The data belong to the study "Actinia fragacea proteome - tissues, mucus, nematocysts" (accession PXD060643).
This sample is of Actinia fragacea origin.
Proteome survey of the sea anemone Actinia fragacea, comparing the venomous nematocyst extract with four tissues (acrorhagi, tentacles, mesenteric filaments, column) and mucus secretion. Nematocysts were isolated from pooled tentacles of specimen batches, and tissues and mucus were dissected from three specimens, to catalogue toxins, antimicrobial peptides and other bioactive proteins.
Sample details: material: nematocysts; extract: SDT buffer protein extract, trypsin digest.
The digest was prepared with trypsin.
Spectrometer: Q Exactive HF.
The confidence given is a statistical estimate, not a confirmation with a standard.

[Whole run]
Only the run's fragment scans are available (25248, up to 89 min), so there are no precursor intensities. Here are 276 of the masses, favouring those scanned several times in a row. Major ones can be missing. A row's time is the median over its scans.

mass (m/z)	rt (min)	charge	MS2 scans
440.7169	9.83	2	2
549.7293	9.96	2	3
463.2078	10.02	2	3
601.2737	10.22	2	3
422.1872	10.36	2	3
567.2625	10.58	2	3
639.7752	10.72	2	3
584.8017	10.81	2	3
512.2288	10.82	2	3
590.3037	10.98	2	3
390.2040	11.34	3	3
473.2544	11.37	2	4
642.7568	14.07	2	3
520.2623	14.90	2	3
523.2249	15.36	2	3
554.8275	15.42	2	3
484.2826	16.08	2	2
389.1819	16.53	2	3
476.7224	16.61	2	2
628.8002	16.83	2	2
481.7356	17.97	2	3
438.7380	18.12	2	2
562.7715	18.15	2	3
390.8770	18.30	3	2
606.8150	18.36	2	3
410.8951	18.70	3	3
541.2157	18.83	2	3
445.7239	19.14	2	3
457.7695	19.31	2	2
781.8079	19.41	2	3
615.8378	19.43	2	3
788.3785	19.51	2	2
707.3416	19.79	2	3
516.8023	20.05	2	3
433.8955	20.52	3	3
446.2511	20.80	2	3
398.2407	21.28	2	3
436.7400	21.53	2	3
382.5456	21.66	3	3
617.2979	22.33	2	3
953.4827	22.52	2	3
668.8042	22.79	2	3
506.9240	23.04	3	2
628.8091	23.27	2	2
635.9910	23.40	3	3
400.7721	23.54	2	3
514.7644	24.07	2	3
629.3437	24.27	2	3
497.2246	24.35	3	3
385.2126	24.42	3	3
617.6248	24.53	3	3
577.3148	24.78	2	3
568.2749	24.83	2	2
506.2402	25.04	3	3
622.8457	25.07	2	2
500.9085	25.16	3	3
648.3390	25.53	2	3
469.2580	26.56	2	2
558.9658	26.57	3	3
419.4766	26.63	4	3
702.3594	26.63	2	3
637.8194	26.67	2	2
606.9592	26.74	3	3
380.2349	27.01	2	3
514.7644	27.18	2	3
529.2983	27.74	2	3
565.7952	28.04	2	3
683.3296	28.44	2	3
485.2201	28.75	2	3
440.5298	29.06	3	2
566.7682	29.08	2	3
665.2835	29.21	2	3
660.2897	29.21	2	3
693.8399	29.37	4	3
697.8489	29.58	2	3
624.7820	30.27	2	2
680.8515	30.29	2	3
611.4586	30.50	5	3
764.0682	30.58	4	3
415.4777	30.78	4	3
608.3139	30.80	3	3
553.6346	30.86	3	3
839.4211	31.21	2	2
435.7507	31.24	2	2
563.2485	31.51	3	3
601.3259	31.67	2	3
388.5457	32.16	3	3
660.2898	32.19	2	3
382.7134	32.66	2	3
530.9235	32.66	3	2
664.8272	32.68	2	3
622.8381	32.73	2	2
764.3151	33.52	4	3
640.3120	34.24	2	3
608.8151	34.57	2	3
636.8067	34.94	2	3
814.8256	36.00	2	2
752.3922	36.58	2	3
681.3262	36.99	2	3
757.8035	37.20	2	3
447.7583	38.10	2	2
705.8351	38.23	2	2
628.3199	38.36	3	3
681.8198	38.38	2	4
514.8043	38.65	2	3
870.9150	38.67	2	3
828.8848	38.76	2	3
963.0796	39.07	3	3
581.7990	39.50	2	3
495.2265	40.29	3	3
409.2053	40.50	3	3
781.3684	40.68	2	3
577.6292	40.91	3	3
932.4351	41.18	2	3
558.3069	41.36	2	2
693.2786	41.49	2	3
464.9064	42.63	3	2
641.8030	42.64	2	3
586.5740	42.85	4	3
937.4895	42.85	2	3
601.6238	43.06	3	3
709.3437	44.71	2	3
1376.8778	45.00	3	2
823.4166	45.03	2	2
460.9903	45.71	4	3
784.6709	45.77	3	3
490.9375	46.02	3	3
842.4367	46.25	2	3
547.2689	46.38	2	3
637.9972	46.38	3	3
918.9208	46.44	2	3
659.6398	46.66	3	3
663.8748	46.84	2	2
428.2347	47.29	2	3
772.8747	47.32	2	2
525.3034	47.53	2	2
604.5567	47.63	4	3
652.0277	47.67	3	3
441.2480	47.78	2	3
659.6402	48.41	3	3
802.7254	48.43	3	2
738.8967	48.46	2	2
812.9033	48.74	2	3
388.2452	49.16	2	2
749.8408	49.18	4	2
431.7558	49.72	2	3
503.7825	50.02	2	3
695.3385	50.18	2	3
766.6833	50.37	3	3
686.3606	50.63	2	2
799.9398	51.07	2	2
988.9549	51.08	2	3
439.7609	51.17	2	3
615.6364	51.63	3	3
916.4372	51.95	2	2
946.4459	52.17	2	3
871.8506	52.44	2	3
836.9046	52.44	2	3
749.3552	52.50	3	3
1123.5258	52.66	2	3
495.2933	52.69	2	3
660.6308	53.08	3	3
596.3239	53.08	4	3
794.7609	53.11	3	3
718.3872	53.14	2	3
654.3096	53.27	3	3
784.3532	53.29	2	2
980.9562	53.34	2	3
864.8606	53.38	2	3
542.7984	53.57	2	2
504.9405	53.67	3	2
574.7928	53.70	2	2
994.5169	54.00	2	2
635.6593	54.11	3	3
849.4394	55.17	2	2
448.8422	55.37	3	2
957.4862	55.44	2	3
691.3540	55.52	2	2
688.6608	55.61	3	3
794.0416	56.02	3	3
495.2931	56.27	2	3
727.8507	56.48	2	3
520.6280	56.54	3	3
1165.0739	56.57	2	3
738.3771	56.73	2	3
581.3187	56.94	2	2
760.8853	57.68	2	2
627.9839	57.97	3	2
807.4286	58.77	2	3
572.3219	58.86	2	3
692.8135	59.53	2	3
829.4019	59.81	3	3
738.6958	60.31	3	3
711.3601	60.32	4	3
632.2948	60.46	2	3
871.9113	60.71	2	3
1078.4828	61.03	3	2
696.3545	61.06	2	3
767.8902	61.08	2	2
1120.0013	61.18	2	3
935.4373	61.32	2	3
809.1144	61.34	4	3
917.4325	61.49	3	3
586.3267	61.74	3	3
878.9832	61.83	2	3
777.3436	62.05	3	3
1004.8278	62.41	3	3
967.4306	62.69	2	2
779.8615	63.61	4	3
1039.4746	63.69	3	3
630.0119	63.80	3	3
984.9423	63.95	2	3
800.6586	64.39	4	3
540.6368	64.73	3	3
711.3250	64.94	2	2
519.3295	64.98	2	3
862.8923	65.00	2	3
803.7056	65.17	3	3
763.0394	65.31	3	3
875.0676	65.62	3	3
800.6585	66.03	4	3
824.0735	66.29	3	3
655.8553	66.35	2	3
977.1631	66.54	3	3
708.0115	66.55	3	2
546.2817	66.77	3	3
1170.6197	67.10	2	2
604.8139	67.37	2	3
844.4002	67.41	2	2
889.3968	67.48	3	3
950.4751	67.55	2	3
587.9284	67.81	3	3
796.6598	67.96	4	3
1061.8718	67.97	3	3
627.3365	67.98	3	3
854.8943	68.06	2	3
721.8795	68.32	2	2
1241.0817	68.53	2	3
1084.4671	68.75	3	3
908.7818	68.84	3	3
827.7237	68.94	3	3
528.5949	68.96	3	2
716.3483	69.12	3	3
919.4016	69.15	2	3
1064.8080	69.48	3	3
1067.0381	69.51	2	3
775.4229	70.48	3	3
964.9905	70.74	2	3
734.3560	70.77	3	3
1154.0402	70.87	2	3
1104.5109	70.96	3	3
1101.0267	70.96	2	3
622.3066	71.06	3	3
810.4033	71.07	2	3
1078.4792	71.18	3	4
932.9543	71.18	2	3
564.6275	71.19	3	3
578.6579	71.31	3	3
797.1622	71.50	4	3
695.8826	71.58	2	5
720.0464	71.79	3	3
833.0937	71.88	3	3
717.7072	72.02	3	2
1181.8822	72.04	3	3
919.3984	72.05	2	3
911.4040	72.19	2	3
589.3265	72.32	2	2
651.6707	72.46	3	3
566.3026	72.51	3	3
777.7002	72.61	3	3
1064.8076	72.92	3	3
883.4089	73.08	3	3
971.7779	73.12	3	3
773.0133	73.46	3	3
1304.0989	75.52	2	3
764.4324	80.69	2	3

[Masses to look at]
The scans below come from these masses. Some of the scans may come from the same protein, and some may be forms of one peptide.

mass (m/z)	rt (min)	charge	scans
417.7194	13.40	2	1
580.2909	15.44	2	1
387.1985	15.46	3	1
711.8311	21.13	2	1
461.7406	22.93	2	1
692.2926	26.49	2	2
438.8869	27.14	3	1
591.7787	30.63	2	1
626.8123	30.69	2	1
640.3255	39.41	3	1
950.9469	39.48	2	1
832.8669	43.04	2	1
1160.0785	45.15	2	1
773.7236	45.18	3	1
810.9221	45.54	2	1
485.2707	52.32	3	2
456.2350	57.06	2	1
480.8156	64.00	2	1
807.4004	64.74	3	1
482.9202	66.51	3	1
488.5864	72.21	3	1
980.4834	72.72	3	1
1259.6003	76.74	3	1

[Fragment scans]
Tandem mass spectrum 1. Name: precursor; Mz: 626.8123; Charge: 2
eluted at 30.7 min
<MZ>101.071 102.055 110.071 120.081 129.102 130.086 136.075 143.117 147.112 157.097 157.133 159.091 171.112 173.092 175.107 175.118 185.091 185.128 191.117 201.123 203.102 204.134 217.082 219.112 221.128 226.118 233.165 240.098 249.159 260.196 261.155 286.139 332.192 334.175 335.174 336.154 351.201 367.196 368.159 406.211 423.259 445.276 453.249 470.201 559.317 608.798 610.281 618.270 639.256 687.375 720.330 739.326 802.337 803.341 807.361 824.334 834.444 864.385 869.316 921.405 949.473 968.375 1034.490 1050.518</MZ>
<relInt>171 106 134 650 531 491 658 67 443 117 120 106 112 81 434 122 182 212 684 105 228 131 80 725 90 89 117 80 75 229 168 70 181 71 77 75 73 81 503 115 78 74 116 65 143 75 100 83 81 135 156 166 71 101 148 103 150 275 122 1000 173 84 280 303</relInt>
Matched peaks: 120.081 F immonium; 129.102 y1-H2O; 130.086 y1-NH3; 147.112 y1; 175.107 a2; 1050.518 y9; 203.102 b2; 185.091 b2-H2O; 332.192 y3; 949.473 y8; 101.071 Q immonium; 261.155 y2; 834.444 y7; 559.317 y5; 687.375 y6; 445.276 y4; 286.139 b3-H2O
Putative peptide: TTTDFQNLANK [0.99]

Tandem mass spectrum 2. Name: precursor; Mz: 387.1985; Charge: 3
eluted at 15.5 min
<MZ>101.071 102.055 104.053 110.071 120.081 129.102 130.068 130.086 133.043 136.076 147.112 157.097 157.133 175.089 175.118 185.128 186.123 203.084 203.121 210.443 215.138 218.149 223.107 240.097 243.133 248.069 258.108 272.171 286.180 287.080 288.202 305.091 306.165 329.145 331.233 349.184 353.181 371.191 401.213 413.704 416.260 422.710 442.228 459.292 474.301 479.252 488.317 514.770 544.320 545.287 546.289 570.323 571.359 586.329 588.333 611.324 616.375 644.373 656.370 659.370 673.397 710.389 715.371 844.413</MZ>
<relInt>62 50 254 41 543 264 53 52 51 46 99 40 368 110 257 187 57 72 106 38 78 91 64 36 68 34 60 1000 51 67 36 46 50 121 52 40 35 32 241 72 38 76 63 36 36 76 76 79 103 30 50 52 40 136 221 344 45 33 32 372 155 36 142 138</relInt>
Matched peaks: 175.118 y1; 104.053 M immonium; 401.213 y3; 715.371 y6; 844.413 y7; 586.329 y5; 175.089 a2; 514.770 y9++; 479.252 y8++; 422.710 y7++; 413.704 y7-H2O++; 203.084 b2; 102.055 E immonium; 349.184 y6-H2O++
Putative peptide: MALEEGKPER [0.99]

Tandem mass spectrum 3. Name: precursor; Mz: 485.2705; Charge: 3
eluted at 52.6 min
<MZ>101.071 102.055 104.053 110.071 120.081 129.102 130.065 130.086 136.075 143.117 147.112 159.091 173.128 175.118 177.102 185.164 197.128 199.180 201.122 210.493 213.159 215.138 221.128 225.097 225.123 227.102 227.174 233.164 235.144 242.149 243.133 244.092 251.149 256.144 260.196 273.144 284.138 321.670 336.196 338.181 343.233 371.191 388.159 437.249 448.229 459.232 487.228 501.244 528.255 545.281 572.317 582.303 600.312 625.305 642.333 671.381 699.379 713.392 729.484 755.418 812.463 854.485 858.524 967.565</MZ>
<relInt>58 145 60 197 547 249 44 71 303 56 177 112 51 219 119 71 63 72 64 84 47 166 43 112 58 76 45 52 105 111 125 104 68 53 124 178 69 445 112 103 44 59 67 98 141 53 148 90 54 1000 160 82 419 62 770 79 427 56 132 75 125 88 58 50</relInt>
Matched peaks: 545.281 y4; 642.333 y5; 321.670 y5++; 699.379 b6; 600.312 b5; 136.075 Y immonium; 175.118 y1; 110.071 H immonium; 273.144 y4++; 572.317 a5; 487.228 b4; 448.229 y3; 812.463 b7; 159.091 W immonium; 225.097 int. SH; 235.144 a2; 338.181 int. SHL; 437.249 int. SHLV; 501.244 int. YSHL; 854.485 y7; 582.303 b5-H2O; 671.381 a6; 755.418 y6; 185.164 int. LV-CO; 284.138 int. PW; 251.149 int. HL; 388.159 int. YSH; 625.305 y5-NH3; 528.255 y4-NH3; 256.144 int. PW-CO; 459.232 a4; 967.565 y8; 213.159 int. LV
Putative peptide: VYSHLVIPPWSR [0.99]

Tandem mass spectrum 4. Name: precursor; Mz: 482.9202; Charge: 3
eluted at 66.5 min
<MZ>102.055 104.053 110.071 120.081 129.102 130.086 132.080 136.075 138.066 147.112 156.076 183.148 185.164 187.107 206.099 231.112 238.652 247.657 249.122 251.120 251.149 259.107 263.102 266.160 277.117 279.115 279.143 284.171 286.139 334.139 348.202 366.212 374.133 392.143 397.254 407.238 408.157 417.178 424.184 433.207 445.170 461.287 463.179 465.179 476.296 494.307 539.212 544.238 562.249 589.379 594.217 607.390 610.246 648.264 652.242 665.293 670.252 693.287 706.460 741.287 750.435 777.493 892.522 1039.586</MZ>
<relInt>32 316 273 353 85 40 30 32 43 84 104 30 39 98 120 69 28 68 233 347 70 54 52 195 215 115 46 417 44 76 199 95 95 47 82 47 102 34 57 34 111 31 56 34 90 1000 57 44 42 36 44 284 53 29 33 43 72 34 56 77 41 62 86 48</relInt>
Matched peaks: 494.307 y4; 284.171 y2; 120.081 F immonium; 251.120 a2; 104.053 M immonium; 607.390 y5; 110.071 H immonium; 249.122 int. FE-CO; 277.117 int. FE; 348.202 int. PLH; 266.160 y2-H2O; 279.115 b2; 408.157 b3; 374.133 int. EFD-H2O; 476.296 y4-H2O; 892.522 y8; 129.102 y1-H2O; 147.112 y1; 397.254 y3; 741.287 b6; 334.139 int. FDA; 670.252 b5; 251.149 int. LH; 247.657 y4++; 777.493 y7; 539.212 int. FEFD; 424.184 int. FEF; 463.179 int. EFDA; 706.460 y6; 259.107 int. FE-H2O; 263.102 int. FD; 1039.586 y9; 392.143 int. EFD; 286.139 int. DAV; 130.086 y1-NH3; 433.207 int. FDAV; 652.242 b5-H2O; 102.055 E immonium; 461.287 int. IPLH
Putative peptide: MFEFDAVIPLHK [0.99]

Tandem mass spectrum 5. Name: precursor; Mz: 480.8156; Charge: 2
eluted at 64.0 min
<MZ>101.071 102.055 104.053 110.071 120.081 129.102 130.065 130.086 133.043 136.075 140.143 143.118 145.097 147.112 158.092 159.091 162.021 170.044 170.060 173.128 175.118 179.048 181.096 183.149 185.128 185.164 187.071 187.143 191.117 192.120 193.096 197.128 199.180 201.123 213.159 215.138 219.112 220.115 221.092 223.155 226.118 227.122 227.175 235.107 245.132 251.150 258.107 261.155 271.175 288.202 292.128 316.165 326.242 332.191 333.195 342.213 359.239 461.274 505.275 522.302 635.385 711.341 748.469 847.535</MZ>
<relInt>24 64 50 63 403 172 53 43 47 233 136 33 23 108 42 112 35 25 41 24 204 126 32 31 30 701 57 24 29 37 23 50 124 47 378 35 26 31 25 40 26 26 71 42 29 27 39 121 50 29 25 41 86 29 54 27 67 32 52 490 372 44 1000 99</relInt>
Matched peaks: 748.469 y6; 185.164 a2; 522.302 y4; 213.159 b2; 635.385 y5; 136.075 Y immonium; 175.118 y1; 199.180 int. LL-CO; 847.535 y7; 326.242 b3; 227.175 int. LL; 359.239 y3; 505.275 y4-NH3; 271.175 y2-NH3; 158.092 y1-NH3; 235.107 int. YA; 461.274 int. LLYA; 185.128 int. AL; 288.202 y2; 342.213 y3-NH3
Putative peptide: LVLLYALR [0.99]

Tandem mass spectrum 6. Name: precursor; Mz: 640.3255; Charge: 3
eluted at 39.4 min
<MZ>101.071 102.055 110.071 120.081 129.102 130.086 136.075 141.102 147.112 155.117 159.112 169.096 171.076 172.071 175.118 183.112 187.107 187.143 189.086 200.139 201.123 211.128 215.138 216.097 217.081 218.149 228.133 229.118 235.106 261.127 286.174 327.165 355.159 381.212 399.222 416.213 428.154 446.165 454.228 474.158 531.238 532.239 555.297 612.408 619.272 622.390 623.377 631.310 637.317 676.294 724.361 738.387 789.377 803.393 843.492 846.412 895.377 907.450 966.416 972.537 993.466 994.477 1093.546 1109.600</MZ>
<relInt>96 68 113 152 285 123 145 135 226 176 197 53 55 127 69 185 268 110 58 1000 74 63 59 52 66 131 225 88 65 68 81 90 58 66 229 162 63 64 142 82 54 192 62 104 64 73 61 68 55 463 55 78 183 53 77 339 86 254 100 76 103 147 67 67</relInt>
Matched peaks: 200.139 a2; 846.412 y16++; 129.102 y1-H2O; 147.112 y1; 228.133 b2; 136.075 Y immonium; 218.149 y2; 130.086 y1-NH3; 110.071 H immonium; 101.071 Q immonium; 843.492 y8; 972.537 y9; 201.123 y2-NH3; 102.055 E immonium; 1109.600 y10; 555.297 y10++; 355.159 b4-NH3
Putative peptide: NISGTSSYHEALEAQLAK [0.90]

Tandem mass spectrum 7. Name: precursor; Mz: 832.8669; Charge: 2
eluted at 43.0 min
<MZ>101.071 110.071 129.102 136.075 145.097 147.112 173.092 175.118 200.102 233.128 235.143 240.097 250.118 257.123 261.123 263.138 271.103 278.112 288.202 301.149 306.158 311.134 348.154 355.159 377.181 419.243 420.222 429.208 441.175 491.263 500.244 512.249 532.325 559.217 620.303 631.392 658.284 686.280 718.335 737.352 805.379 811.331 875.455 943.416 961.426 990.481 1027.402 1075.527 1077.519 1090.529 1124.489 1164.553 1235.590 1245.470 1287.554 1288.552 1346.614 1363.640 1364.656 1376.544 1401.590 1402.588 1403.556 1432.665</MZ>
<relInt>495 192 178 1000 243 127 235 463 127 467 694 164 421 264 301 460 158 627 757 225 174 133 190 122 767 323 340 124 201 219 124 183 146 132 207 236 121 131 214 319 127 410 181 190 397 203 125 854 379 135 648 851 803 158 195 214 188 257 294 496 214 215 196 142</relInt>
Matched peaks: 136.075 Y immonium; 377.181 b3; 235.143 a2; 1124.489 y9; 263.138 b2; 961.426 y8; 420.222 y3; 491.263 y4; 1402.588 y11 M+1; 1401.590 y11; 1288.552 y10 M+1; 620.303 y5; 441.175 int. YNY; 1287.554 y10; 943.416 y8-H2O; 129.102 y1-H2O; 686.280 b5-NH3; 147.112 y1; 1027.402 b8-NH3
Putative peptide: VYNYYEPDEAC(+57.02)IK selected as M+1 [0.99]

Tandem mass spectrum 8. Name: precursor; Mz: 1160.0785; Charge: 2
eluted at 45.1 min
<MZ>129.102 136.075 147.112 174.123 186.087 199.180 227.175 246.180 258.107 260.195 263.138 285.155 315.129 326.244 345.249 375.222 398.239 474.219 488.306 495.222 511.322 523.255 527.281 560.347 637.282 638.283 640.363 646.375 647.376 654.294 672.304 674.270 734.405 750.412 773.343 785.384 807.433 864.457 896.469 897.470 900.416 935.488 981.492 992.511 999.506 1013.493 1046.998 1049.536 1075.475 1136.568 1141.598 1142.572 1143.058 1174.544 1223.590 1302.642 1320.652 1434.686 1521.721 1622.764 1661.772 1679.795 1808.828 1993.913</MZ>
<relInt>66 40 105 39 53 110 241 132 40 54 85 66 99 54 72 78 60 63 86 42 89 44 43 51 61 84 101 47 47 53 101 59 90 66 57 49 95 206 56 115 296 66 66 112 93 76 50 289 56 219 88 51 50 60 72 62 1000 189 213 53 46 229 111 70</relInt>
Matched peaks: 1049.536 y13; 227.175 b2; 1679.795 y20; 1136.568 y14; 864.457 y10; 246.180 y2; 992.511 y12; 1808.828 y21; 199.180 a2; 147.112 y1; 640.363 b6; 315.129 int. GQE; 807.433 y9; 511.322 b5; 345.249 y3; 1993.913 y23; 750.412 y8; 935.488 y11; 285.155 int. VGQ; 129.102 y1-H2O; 398.239 int. LVGQ; 326.244 b3; 1622.764 y19; 186.087 int. GGA; 1046.998 y24++; 1661.772 y20-H2O
Putative peptide: ILVGQEGSSNPTSGGAGGGGGSFVVK [0.99]

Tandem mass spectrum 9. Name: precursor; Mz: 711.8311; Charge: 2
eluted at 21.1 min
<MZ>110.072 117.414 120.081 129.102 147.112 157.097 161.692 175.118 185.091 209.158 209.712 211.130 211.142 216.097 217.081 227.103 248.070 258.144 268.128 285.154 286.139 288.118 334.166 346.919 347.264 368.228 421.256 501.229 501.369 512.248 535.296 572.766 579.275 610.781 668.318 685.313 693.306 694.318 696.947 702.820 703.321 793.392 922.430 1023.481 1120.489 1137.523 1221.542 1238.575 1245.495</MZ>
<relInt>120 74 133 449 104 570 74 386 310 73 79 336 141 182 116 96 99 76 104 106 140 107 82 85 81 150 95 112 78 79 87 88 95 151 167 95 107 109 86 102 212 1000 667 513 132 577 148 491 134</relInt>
Matched peaks: 793.392 y7; 922.430 y8; 1137.523 y10; 157.097 a2; 1023.481 y9; 1238.575 y11; 175.118 y1; 185.091 b2; 703.321 p-NH3++; 216.097 int. TN; 668.318 y12++; 610.781 y11-H2O++; 1221.542 y11-NH3; 286.139 b3; 120.081 F immonium; 1120.489 y10-NH3; 501.229 b5; 288.118 int. TEG; 268.128 b3-H2O; 702.820 p-H2O++; 421.256 y3; 535.296 y4; 512.248 y9++; 258.144 a3
Putative peptide: SPTNTEGSNNFVR [0.99]

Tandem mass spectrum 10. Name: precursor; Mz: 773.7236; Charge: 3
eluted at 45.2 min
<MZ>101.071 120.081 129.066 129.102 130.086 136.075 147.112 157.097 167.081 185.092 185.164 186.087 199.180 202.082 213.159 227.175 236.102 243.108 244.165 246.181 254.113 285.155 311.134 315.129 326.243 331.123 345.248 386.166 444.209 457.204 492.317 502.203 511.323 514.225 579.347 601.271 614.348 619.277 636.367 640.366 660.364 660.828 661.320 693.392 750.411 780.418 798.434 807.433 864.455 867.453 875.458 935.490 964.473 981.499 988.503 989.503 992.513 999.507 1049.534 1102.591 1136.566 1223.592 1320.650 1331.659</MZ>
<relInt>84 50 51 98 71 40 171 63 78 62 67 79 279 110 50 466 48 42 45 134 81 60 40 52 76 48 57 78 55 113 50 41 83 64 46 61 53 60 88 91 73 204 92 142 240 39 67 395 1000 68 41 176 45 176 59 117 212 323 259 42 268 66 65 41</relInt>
The same neutral mass as scan 8, in a different charge state and at about the same time. The peaks in common include that scan's y3, y8, y9, y10, y11, y12, y13 and y14.
Matched peaks: 864.455 y10; 227.175 b2; 807.433 y9; 199.180 a2; 1136.566 y14; 1049.534 y13; 750.411 y8; 992.513 y12; 935.490 y11; 147.112 y1; 693.392 y7; 246.181 y2; 202.082 int. SN; 129.102 y1-H2O; 640.366 b6; 636.367 y6; 101.071 Q immonium; 511.323 b5; 186.087 int. GQ; 386.166 int. SSNP; 326.243 b3; 130.086 y1-NH3; 185.164 int. LV-CO; 157.097 int. VG; 285.155 int. VGQ; 345.248 y3; 315.129 int. GQE; 129.066 int. GA; 492.317 y4; 213.159 int. LV; 120.081 F immonium; 579.347 y5; 243.108 int. GGAG
Putative peptide: ILVGQEGSSNPTSGGAGGGGGSFVVK [0.99]

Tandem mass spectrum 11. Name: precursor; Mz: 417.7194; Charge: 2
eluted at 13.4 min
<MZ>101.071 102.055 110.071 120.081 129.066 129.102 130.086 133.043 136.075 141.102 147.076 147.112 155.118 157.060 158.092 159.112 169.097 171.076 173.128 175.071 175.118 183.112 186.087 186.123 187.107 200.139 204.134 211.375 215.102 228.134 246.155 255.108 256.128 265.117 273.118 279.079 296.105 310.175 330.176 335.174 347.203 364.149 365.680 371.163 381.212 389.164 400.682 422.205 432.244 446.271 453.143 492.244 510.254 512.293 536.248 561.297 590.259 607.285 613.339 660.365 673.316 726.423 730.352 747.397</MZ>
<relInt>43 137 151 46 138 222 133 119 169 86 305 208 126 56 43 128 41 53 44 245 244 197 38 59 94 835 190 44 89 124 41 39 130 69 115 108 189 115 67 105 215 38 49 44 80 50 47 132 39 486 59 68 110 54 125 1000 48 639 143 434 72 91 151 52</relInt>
Matched peaks: 561.297 y5; 446.271 y4; 660.365 y6; 147.076 a2; 175.071 b2; 175.118 y1; 347.203 y3; 256.128 b3-H2O; 330.176 y3-NH3; 157.060 b2-H2O; 747.397 y7; 389.164 b4; 158.092 y1-NH3; 246.155 y2
Putative peptide: SSVDVTAR [0.99]

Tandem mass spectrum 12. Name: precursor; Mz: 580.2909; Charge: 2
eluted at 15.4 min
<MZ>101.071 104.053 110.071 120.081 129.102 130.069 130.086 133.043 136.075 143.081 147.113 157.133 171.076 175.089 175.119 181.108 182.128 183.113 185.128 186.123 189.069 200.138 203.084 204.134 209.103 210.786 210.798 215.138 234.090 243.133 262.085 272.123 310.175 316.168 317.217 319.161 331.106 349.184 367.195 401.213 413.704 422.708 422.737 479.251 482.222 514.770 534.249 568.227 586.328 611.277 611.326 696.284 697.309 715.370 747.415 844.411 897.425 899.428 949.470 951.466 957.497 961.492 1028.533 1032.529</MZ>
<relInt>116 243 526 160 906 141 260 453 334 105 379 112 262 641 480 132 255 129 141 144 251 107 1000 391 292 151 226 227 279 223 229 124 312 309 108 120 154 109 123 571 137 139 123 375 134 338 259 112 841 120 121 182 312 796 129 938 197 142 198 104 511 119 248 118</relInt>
Same neutral mass as scan 2, at another charge and at about the same time. Recurring here: that scan's y1, y3, y5, y6, y7, y7++, y8++ and y9++.
Matched peaks: 203.084 b2; 844.411 y7; 586.328 y5; 715.370 y6; 175.089 a2; 401.213 y3; 957.497 y8; 175.119 y1; 479.251 y8++; 514.770 y9++; 316.168 b3; 1028.533 y9; 104.053 M immonium; 215.138 int. LE-CO; 243.133 int. LE; 186.123 int. GK; 185.128 int. AL; 422.708 y7++; 413.704 y7-H2O++; 157.133 int. AL-CO; 349.184 y6-H2O++
Putative peptide: MALEEGKPER [0.99]

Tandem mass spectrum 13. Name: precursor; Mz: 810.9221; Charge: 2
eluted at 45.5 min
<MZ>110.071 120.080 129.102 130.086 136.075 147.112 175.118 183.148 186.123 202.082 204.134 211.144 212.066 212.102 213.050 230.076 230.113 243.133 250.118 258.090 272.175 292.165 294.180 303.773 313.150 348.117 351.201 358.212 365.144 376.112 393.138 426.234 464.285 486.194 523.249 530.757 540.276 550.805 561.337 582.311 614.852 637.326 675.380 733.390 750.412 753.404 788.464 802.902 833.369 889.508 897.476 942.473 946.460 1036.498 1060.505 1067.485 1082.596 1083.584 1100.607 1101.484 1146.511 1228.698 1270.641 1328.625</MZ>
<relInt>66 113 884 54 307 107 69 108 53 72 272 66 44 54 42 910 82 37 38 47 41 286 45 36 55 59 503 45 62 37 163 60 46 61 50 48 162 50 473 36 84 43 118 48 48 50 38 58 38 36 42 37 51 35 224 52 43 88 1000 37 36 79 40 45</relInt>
Matched peaks: 1100.607 y10; 230.076 b2; 129.102 y1-H2O; 351.201 y3; 561.337 y5; 136.075 Y immonium; 292.165 int. YK; 204.134 y2; 1060.505 b9; 393.138 b3; 540.276 int. PNTLN; 675.380 y6; 120.080 F immonium; 183.148 int. PI-CO; 147.112 y1; 1083.584 y10-NH3; 614.852 y11++; 1228.698 y11; 202.082 a2; 211.144 int. PI; 365.144 a3; 426.234 int. PNTL; 313.150 int. PNT; 212.102 int. PN; 130.086 y1-NH3; 186.123 y2-H2O; 946.460 b8; 753.404 y13++; 550.805 y10++; 530.757 b9++; 464.285 y4; 358.212 int. PIF; 212.066 b2-H2O; 637.326 int. PNTLNP; 1082.596 y10-H2O; 213.050 b2-NH3; 1270.641 b11; 833.369 b7; 788.464 y7; 376.112 b3-NH3; 889.508 y8
Putative peptide: DNYKPNTLNPIFGK [0.99]

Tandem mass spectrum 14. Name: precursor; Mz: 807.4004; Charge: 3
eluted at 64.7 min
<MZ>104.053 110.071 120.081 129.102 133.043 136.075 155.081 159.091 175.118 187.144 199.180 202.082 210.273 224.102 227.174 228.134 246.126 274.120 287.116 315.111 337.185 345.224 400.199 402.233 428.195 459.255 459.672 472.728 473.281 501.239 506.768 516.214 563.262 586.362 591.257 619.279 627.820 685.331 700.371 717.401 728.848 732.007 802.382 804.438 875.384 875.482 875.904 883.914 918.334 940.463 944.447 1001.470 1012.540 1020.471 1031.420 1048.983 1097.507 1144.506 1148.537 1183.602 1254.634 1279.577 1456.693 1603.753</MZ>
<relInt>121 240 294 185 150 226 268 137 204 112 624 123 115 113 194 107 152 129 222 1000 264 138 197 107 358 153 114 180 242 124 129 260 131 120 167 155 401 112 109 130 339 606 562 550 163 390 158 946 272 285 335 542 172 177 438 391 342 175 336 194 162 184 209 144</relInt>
Matched peaks: 315.111 int. PGC(+57.02); 883.914 y16++; 199.180 a2; 732.007 y20+++; 802.382 y15++; 804.438 y7; 627.820 y12++; 1048.983 y19++; 875.482 y8; 428.195 int. LPGC(+57.02); 1097.507 y20++; 728.848 y14++; 1148.537 b10-H2O; 120.081 F immonium; 940.463 y17++; 155.081 int. PG; 473.281 y4; 110.071 H immonium; 136.075 Y immonium; 1456.693 y14; 175.118 y1; 227.174 b2; 1183.602 y11; 1020.471 y18++; 1012.540 y9; 591.257 int. PGC(+57.02)IY; 1254.634 y12; 246.126 int. C(+57.02)I-CO; 133.043 C(cam) immonium; 1603.753 y15; 345.224 y3; 717.401 y6; 274.120 int. C(+57.02)I; 506.768 y9++; 104.053 M immonium; 586.362 y5; 685.331 y13++; 700.371 y6-NH3
Putative peptide: LLPGC(+57.02)IYFSDAGNHASMIQGIR [0.99]
Probably co-isolated: NM(+15.99)HGDSPYLIMFGPDIC(+57.02)GPGTK [z=3] - 402.233 y4; 459.255 y5; 918.334 b8; 944.447 y9; 1001.470 y10; 1031.420 b9; 1144.506 b10; 1279.577 y12

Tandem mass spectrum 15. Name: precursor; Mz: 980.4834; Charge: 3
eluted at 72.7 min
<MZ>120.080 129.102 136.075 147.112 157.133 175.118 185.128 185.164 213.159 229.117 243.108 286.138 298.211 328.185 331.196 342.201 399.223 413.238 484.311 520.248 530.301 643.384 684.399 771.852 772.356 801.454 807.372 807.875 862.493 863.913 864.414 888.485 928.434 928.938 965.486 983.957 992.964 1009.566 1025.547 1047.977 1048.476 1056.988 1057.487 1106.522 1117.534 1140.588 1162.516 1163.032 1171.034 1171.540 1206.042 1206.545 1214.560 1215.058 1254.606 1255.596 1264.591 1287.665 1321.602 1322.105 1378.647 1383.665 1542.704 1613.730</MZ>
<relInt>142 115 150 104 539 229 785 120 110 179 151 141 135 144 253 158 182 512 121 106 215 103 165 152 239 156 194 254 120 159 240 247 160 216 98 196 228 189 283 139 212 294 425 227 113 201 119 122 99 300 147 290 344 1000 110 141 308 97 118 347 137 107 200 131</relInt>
Matched peaks: 185.128 b2; 157.133 a2; 413.238 b4; 1057.487 y18++ M+1; 1322.105 y23++ M+1; 1214.560 y21++; 1056.988 y18++; 1206.545 y21-NH3++ M+1; 1025.547 y9; 807.875 y14++ M+1; 888.485 y8; 864.414 y15++ M+1; 772.356 y13++ M+1; 175.118 y1; 1106.522 y19++; 928.938 y16++ M+1; 530.301 y4; 1048.476 y18-NH3++; 1542.704 y13; 983.957 y17-NH3++; 807.372 y14++; 229.117 int. LD; 928.434 y16++; 863.913 y15++; 342.201 int. LLD; 801.454 y7; 771.852 y13++; 243.108 int. QN; 1206.042 y21-NH3++; 328.185 int. LDV; 1047.977 y18-H2O++; 298.211 b3; 1613.730 y14; 1162.516 y20-NH3++; 1321.602 y23++; 1254.606 y11; 643.384 y5; 1171.034 y20++
Putative peptide: ALLDVSEVEQELAC(+57.02)QNDHSSALQNIR [0.90]

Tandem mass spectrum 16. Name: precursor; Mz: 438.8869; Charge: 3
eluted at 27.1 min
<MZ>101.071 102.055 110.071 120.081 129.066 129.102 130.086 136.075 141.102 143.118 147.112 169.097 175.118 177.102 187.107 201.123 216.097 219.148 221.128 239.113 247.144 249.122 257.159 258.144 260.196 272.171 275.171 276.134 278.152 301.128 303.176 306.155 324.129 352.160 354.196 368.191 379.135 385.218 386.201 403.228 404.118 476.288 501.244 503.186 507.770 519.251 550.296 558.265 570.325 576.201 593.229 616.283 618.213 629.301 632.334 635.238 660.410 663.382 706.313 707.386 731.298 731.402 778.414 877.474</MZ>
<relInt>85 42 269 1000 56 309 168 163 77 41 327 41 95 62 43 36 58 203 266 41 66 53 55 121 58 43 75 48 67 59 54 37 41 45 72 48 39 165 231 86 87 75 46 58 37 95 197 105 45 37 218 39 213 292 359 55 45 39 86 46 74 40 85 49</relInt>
Matched peaks: 120.081 F immonium; 147.112 y1; 129.102 y1-H2O; 110.071 H immonium; 386.201 y3-NH3; 550.296 y4; 130.086 y1-NH3; 385.218 y3-H2O; 258.144 y2-NH3; 403.228 y3; 101.071 Q immonium; 778.414 y6; 275.171 y2; 257.159 y2-H2O; 635.238 b6-NH3; 877.474 y7; 352.160 int. HVD; 102.055 E immonium; 324.129 int. GEH; 663.382 y5; 507.770 y8++
Putative peptide: NGEHVDLFQQK [0.99]

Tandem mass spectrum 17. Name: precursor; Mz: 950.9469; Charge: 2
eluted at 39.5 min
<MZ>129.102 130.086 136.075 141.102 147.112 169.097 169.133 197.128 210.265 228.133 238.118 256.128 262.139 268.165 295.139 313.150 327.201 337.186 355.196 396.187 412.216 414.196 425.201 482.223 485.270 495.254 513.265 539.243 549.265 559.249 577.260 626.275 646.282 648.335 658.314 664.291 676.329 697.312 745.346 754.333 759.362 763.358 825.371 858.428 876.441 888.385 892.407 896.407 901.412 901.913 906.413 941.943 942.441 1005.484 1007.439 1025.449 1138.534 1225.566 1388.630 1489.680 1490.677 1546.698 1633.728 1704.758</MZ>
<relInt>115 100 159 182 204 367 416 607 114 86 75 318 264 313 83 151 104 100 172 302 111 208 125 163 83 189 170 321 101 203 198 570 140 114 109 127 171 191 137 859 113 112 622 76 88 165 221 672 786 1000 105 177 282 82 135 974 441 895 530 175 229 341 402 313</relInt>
Matched peaks: 901.913 y19++ M+1; 1025.449 y11; 1225.566 y13; 754.333 y8; 901.412 y19++; 896.407 y10; 825.371 y9; 197.128 b2; 626.275 y6; 1388.630 y14; 1138.534 y12; 169.133 a2; 1633.728 y17; 169.097 int. PA; 1546.698 y16; 539.243 y5; 256.128 int. PAS; 1704.758 y18; 268.165 b3; 942.441 p-NH3++; 262.139 y2; 1490.677 y15 M+1; 892.407 y19-H2O++; 414.196 int. PASGT; 147.112 y1; 577.260 int. PASGTY; 697.312 y7; 495.254 b6-H2O; 141.102 int. PA-CO; 941.943 p-H2O++; 1489.680 y15; 355.196 b4; 676.329 b7; 513.265 b6; 482.223 y4; 136.075 Y immonium; 313.150 int. PASG; 745.346 y15++; 1007.439 y11-H2O; 425.201 y3; 129.102 y1-H2O; 648.335 a7; 763.358 b8; 412.216 b5; 658.314 b7-H2O; 327.201 a4; 130.086 y1-NH3; 337.186 b4-H2O; 876.441 b9; 485.270 a6; 1005.484 b10; 858.428 b9-H2O; 238.118 int. PAS-H2O
Putative peptide: VPASGTYSIEAAGASGGYDK [0.99]

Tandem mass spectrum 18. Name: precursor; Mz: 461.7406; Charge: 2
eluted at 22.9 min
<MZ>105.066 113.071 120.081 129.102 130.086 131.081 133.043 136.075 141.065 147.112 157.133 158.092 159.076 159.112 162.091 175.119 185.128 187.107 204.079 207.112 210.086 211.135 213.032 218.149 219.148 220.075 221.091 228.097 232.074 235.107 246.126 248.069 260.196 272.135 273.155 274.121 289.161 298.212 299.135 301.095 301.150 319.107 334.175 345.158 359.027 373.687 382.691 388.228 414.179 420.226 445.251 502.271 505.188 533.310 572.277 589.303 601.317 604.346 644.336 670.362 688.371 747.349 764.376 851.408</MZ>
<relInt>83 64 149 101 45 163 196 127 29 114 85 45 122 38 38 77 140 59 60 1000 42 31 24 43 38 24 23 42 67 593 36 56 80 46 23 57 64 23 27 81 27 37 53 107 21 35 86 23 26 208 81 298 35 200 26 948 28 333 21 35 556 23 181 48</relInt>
Matched peaks: 207.112 a2; 589.303 y7; 235.107 b2; 688.371 y8; 502.271 y6; 120.081 F immonium; 445.251 y5; 175.119 y1; 289.161 y3; 187.107 int. VS; 334.175 b3; 272.135 y3-NH3; 158.092 y1-NH3; 159.112 int. VS-CO; 670.362 y8-H2O; 301.150 int. VSGG; 572.277 y7-NH3; 388.228 y4
Putative peptide: SFVSGGVGGR [0.99]

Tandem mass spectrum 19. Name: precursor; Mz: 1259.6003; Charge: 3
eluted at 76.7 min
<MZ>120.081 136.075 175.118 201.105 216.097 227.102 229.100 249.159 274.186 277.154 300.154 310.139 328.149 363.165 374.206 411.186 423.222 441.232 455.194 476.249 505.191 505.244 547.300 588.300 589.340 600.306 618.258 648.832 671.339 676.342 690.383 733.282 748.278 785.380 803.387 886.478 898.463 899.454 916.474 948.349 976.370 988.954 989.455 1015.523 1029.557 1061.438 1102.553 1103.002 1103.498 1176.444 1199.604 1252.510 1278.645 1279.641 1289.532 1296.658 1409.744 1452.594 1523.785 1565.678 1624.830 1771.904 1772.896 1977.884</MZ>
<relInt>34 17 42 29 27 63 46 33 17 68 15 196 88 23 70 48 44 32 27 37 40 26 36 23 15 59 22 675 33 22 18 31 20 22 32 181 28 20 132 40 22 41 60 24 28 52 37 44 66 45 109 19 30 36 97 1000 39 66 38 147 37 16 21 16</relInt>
Matched peaks: 1296.658 y11; 648.832 y11++; 310.139 int. PET-H2O; 886.478 y7; 1565.678 b14; 1199.604 y10; 328.149 int. PET; 374.206 b3; 277.154 b2; 1452.594 b13; 227.102 int. PE; 600.306 y10++; 411.186 int. PPSE; 229.100 int. PM; 175.118 y1; 505.191 int. PEYD; 1409.744 y12; 1523.785 y13; 1102.553 y9; 1624.830 y14; 476.249 int. LFTN; 1279.641 y11-NH3; 547.300 y4; 120.081 F immonium; 249.159 a2; 441.232 int. LPET; 733.282 int. PMPEYD; 1278.645 y11-H2O; 201.105 int. PM-CO; 455.194 int. PMPE; 216.097 int. TN; 505.244 b4; 1015.523 y8; 588.300 int. PETLF; 363.165 int. FTN; 618.258 int. PMPEY; 676.342 y5; 1772.896 y15 M+1; 1252.510 b11; 136.075 Y immonium; 274.186 y2; 1771.904 y15
Putative peptide: IYPMPEYDGGEAELPETLFTNLPPSEPIEC(+57.02)LVR [0.90]

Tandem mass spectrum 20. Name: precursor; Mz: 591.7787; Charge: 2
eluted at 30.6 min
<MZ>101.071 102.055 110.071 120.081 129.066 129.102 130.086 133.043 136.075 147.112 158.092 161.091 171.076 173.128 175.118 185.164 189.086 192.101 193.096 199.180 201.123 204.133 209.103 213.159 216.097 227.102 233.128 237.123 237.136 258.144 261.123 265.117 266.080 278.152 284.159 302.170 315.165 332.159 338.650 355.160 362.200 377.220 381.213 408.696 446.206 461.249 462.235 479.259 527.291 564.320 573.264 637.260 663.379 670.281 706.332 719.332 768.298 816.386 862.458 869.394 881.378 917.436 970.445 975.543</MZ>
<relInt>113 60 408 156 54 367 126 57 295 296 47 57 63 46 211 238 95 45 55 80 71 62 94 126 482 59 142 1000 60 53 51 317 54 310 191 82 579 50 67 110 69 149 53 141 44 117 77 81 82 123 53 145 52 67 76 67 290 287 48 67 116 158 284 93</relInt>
Matched peaks: 315.165 y3-H2O; 129.102 y1-H2O; 147.112 y1; 768.298 y7; 284.159 b3-H2O; 637.260 y6; 130.086 y1-NH3; 881.378 y8; 189.086 b2; 302.170 b3; 171.076 b2-H2O; 204.133 y2; 102.055 E immonium; 161.091 a2; 133.043 C(cam) immonium
Putative peptide: TSLIMGSC(+57.02)EGK [0.99]

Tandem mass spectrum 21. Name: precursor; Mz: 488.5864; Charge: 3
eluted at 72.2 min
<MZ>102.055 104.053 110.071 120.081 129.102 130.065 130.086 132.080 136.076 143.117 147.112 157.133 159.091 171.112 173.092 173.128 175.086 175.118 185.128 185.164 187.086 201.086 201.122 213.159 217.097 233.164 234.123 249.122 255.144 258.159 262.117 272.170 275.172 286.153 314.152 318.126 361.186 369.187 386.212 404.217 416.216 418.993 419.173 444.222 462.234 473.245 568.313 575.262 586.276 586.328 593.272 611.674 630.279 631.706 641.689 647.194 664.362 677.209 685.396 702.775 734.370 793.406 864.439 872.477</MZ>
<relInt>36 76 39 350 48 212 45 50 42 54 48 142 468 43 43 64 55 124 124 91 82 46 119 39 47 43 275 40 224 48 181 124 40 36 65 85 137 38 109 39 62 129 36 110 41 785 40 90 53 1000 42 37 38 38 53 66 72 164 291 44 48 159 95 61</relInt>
Matched peaks: 586.328 y5; 473.245 y4; 159.091 W immonium; 120.081 F immonium; 685.396 y6; 234.123 a2; 255.144 y2-NH3; 262.117 b2; 361.186 b3; 272.170 y2; 175.118 y1; 201.122 int. VT; 444.222 b4-H2O; 386.212 y3; 185.164 int. VI-CO; 575.262 b5-H2O; 318.126 int. MW; 104.053 M immonium; 173.128 int. VT-CO; 258.159 int. WV-CO; 593.272 b5; 462.234 b4; 568.313 y5-H2O; 213.159 int. VI; 369.187 y3-NH3; 419.173 int. TMW; 286.153 int. WV
Putative peptide: NFVTMWVISNPR [0.99]

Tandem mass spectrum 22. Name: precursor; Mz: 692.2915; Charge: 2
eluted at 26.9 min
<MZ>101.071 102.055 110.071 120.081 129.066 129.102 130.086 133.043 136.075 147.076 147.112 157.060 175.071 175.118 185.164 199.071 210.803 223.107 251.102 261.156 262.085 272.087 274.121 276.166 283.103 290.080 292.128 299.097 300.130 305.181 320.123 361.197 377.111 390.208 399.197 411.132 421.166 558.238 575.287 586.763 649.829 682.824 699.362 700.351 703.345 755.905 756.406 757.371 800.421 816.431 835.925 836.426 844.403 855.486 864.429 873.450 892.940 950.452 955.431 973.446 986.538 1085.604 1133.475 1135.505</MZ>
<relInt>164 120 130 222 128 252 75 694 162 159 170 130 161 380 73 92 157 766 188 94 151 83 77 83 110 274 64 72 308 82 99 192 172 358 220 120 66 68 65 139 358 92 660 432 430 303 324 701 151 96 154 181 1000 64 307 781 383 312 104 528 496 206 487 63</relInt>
Matched peaks: 844.403 y7; 223.107 a2; 757.371 y6; 133.043 C(cam) immonium; 973.446 y8; 1133.475 y9; 700.351 y5; 175.118 y1; 361.197 y2; 251.102 b2; 377.111 int. C(+57.02)ES; 101.071 Q immonium; 136.075 Y immonium; 411.132 b3; 102.055 E immonium; 955.431 y8-H2O; 558.238 y9-H2O++
Putative peptide: SYC(+57.02)ESGPNQWR [0.99]

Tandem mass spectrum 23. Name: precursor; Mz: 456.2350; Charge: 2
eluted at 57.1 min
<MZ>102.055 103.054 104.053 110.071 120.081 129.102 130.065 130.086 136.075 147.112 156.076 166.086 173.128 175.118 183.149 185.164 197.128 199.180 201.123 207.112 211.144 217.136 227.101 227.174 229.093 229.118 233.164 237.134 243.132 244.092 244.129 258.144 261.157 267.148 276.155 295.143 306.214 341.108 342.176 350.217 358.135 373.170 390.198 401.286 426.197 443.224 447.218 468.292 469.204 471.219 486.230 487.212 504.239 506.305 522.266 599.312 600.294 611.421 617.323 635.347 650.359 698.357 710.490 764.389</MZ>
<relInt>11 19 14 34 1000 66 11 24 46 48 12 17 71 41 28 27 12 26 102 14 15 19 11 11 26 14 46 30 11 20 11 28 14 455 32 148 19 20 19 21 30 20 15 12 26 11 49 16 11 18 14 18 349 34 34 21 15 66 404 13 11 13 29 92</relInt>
Matched peaks: 120.081 F immonium; 267.148 a2; 617.323 y6; 504.239 y5; 295.143 b2; 764.389 y7; 129.102 y1-H2O; 447.218 y4; 147.112 y1; 233.164 int. FL-CO; 522.266 b5; 276.155 y2; 358.135 int. GGNE; 258.144 y2-H2O; 229.093 int. GGN; 130.086 y1-NH3; 599.312 y6-H2O; 244.092 int. NE; 373.170 y3-NH3; 342.176 int. LGGN; 487.212 y5-NH3; 600.294 y6-NH3; 390.198 y3; 261.157 int. FL; 486.230 y5-H2O; 102.055 E immonium
Putative peptide: FFLGGNEK [0.99]

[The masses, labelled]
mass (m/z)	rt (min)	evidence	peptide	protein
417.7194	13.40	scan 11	SSVDVTAR	Myoferlin-like isoform X1 (A0A6P8HCV5)
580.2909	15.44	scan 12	MALEEGKPER	Uncharacterized protein LOC116295397 (A0A6P8HUT3)
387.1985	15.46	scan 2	MALEEGKPER	Uncharacterized protein LOC116295397 (A0A6P8HUT3)
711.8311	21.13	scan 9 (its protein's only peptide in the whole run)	SPTNTEGSNNFVR	GPI transamidase component PIG-T-like (A0A6P8ICQ3) (rests on one peptide)
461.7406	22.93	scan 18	SFVSGGVGGR	Uncharacterized protein LOC116295397 (A0A6P8HUT3)
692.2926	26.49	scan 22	SYC(+57.02)ESGPNQWR	Myoferlin-like isoform X1 (A0A6P8HCV5)
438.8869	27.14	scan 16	NGEHVDLFQQK	Myoferlin-like isoform X1 (A0A6P8HCV5)
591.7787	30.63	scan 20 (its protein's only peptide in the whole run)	TSLIMGSC(+57.02)EGK	Cobra venom factor-like (A0A6P8I6L7) (rests on one peptide)
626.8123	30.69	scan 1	TTTDFQNLANK	Uncharacterized protein LOC116296722 (A0A6P8HZ03)
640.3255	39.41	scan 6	NISGTSSYHEALEAQLAK	5-aminolevulinate synthase (A0A6P8J1G2)
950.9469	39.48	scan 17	VPASGTYSIEAAGASGGYDK	Uncharacterized protein LOC116295397 (A0A6P8HUT3)
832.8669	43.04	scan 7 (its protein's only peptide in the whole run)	VYNYYEPDEAC(+57.02)IK selected as M+1	Cobra venom factor-like (A0A6P8I6L7) (rests on one peptide)
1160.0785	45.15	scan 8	ILVGQEGSSNPTSGGAGGGGGSFVVK	Uncharacterized protein LOC116295397 (A0A6P8HUT3)
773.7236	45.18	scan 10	ILVGQEGSSNPTSGGAGGGGGSFVVK	Uncharacterized protein LOC116295397 (A0A6P8HUT3)
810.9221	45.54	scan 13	DNYKPNTLNPIFGK	Myoferlin-like isoform X1 (A0A6P8HCV5)
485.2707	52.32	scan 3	VYSHLVIPPWSR	Uncharacterized protein LOC116295397 (A0A6P8HUT3)
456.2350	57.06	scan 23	FFLGGNEK	Uncharacterized protein LOC116295397 (A0A6P8HUT3)
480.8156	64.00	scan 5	LVLLYALR	Vacuolar protein sorting-associated protein 45 (A0A6P8IIY3)
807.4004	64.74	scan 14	LLPGC(+57.02)IYFSDAGNHASMIQGIR	5-aminolevulinate synthase (A0A6P8J1G2)
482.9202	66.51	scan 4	MFEFDAVIPLHK	Myoferlin-like isoform X1 (A0A6P8HCV5)
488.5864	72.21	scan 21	NFVTMWVISNPR	Uncharacterized protein LOC116295397 (A0A6P8HUT3)
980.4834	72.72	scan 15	ALLDVSEVEQELAC(+57.02)QNDHSSALQNIR	Vacuolar protein sorting-associated protein 45 (A0A6P8IIY3)
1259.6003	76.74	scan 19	IYPMPEYDGGEAELPETLFTNLPPSEPIEC(+57.02)LVR	Myoferlin-like isoform X1 (A0A6P8HCV5)

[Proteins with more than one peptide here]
- Scans 2, 3, 8, 10, 12, 17, 18, 21 and 23: 7 peptides of Uncharacterized protein LOC116295397 (LOC116295397, A0A6P8HUT3, Actinia tenebrosa). These scans cover residues 20-27, 47-58, 202-211, 228-239, 292-311, 340-365 and 454-463 of its 538 residues.
- Scans 4, 11, 13, 16, 19 and 22: 6 peptides of Myoferlin-like isoform X1 (LOC116291256, A0A6P8HCV5, Actinia tenebrosa). These scans cover residues 1663-1695, 1730-1755, 1797-1807, 1923-1930 and 2075-2085 of its 2198 residues.
- Scans 5 and 15: 2 peptides of Vacuolar protein sorting-associated protein 45 (LOC116301774, A0A6P8IIY3, Actinia tenebrosa). These scans cover residues 345-370 and 386-393 of its 575 residues.
- Scans 6 and 14: 2 peptides of 5-aminolevulinate synthase (LOC116307294, A0A6P8J1G2, Actinia tenebrosa). These scans cover residues 241-258 and 285-306 of its 592 residues.
- Scans 7 and 20: 2 peptides of Cobra venom factor-like (LOC116296479, A0A6P8I6L7, Actinia tenebrosa). These scans cover residues 647-659 and 666-676 of its 809 residues.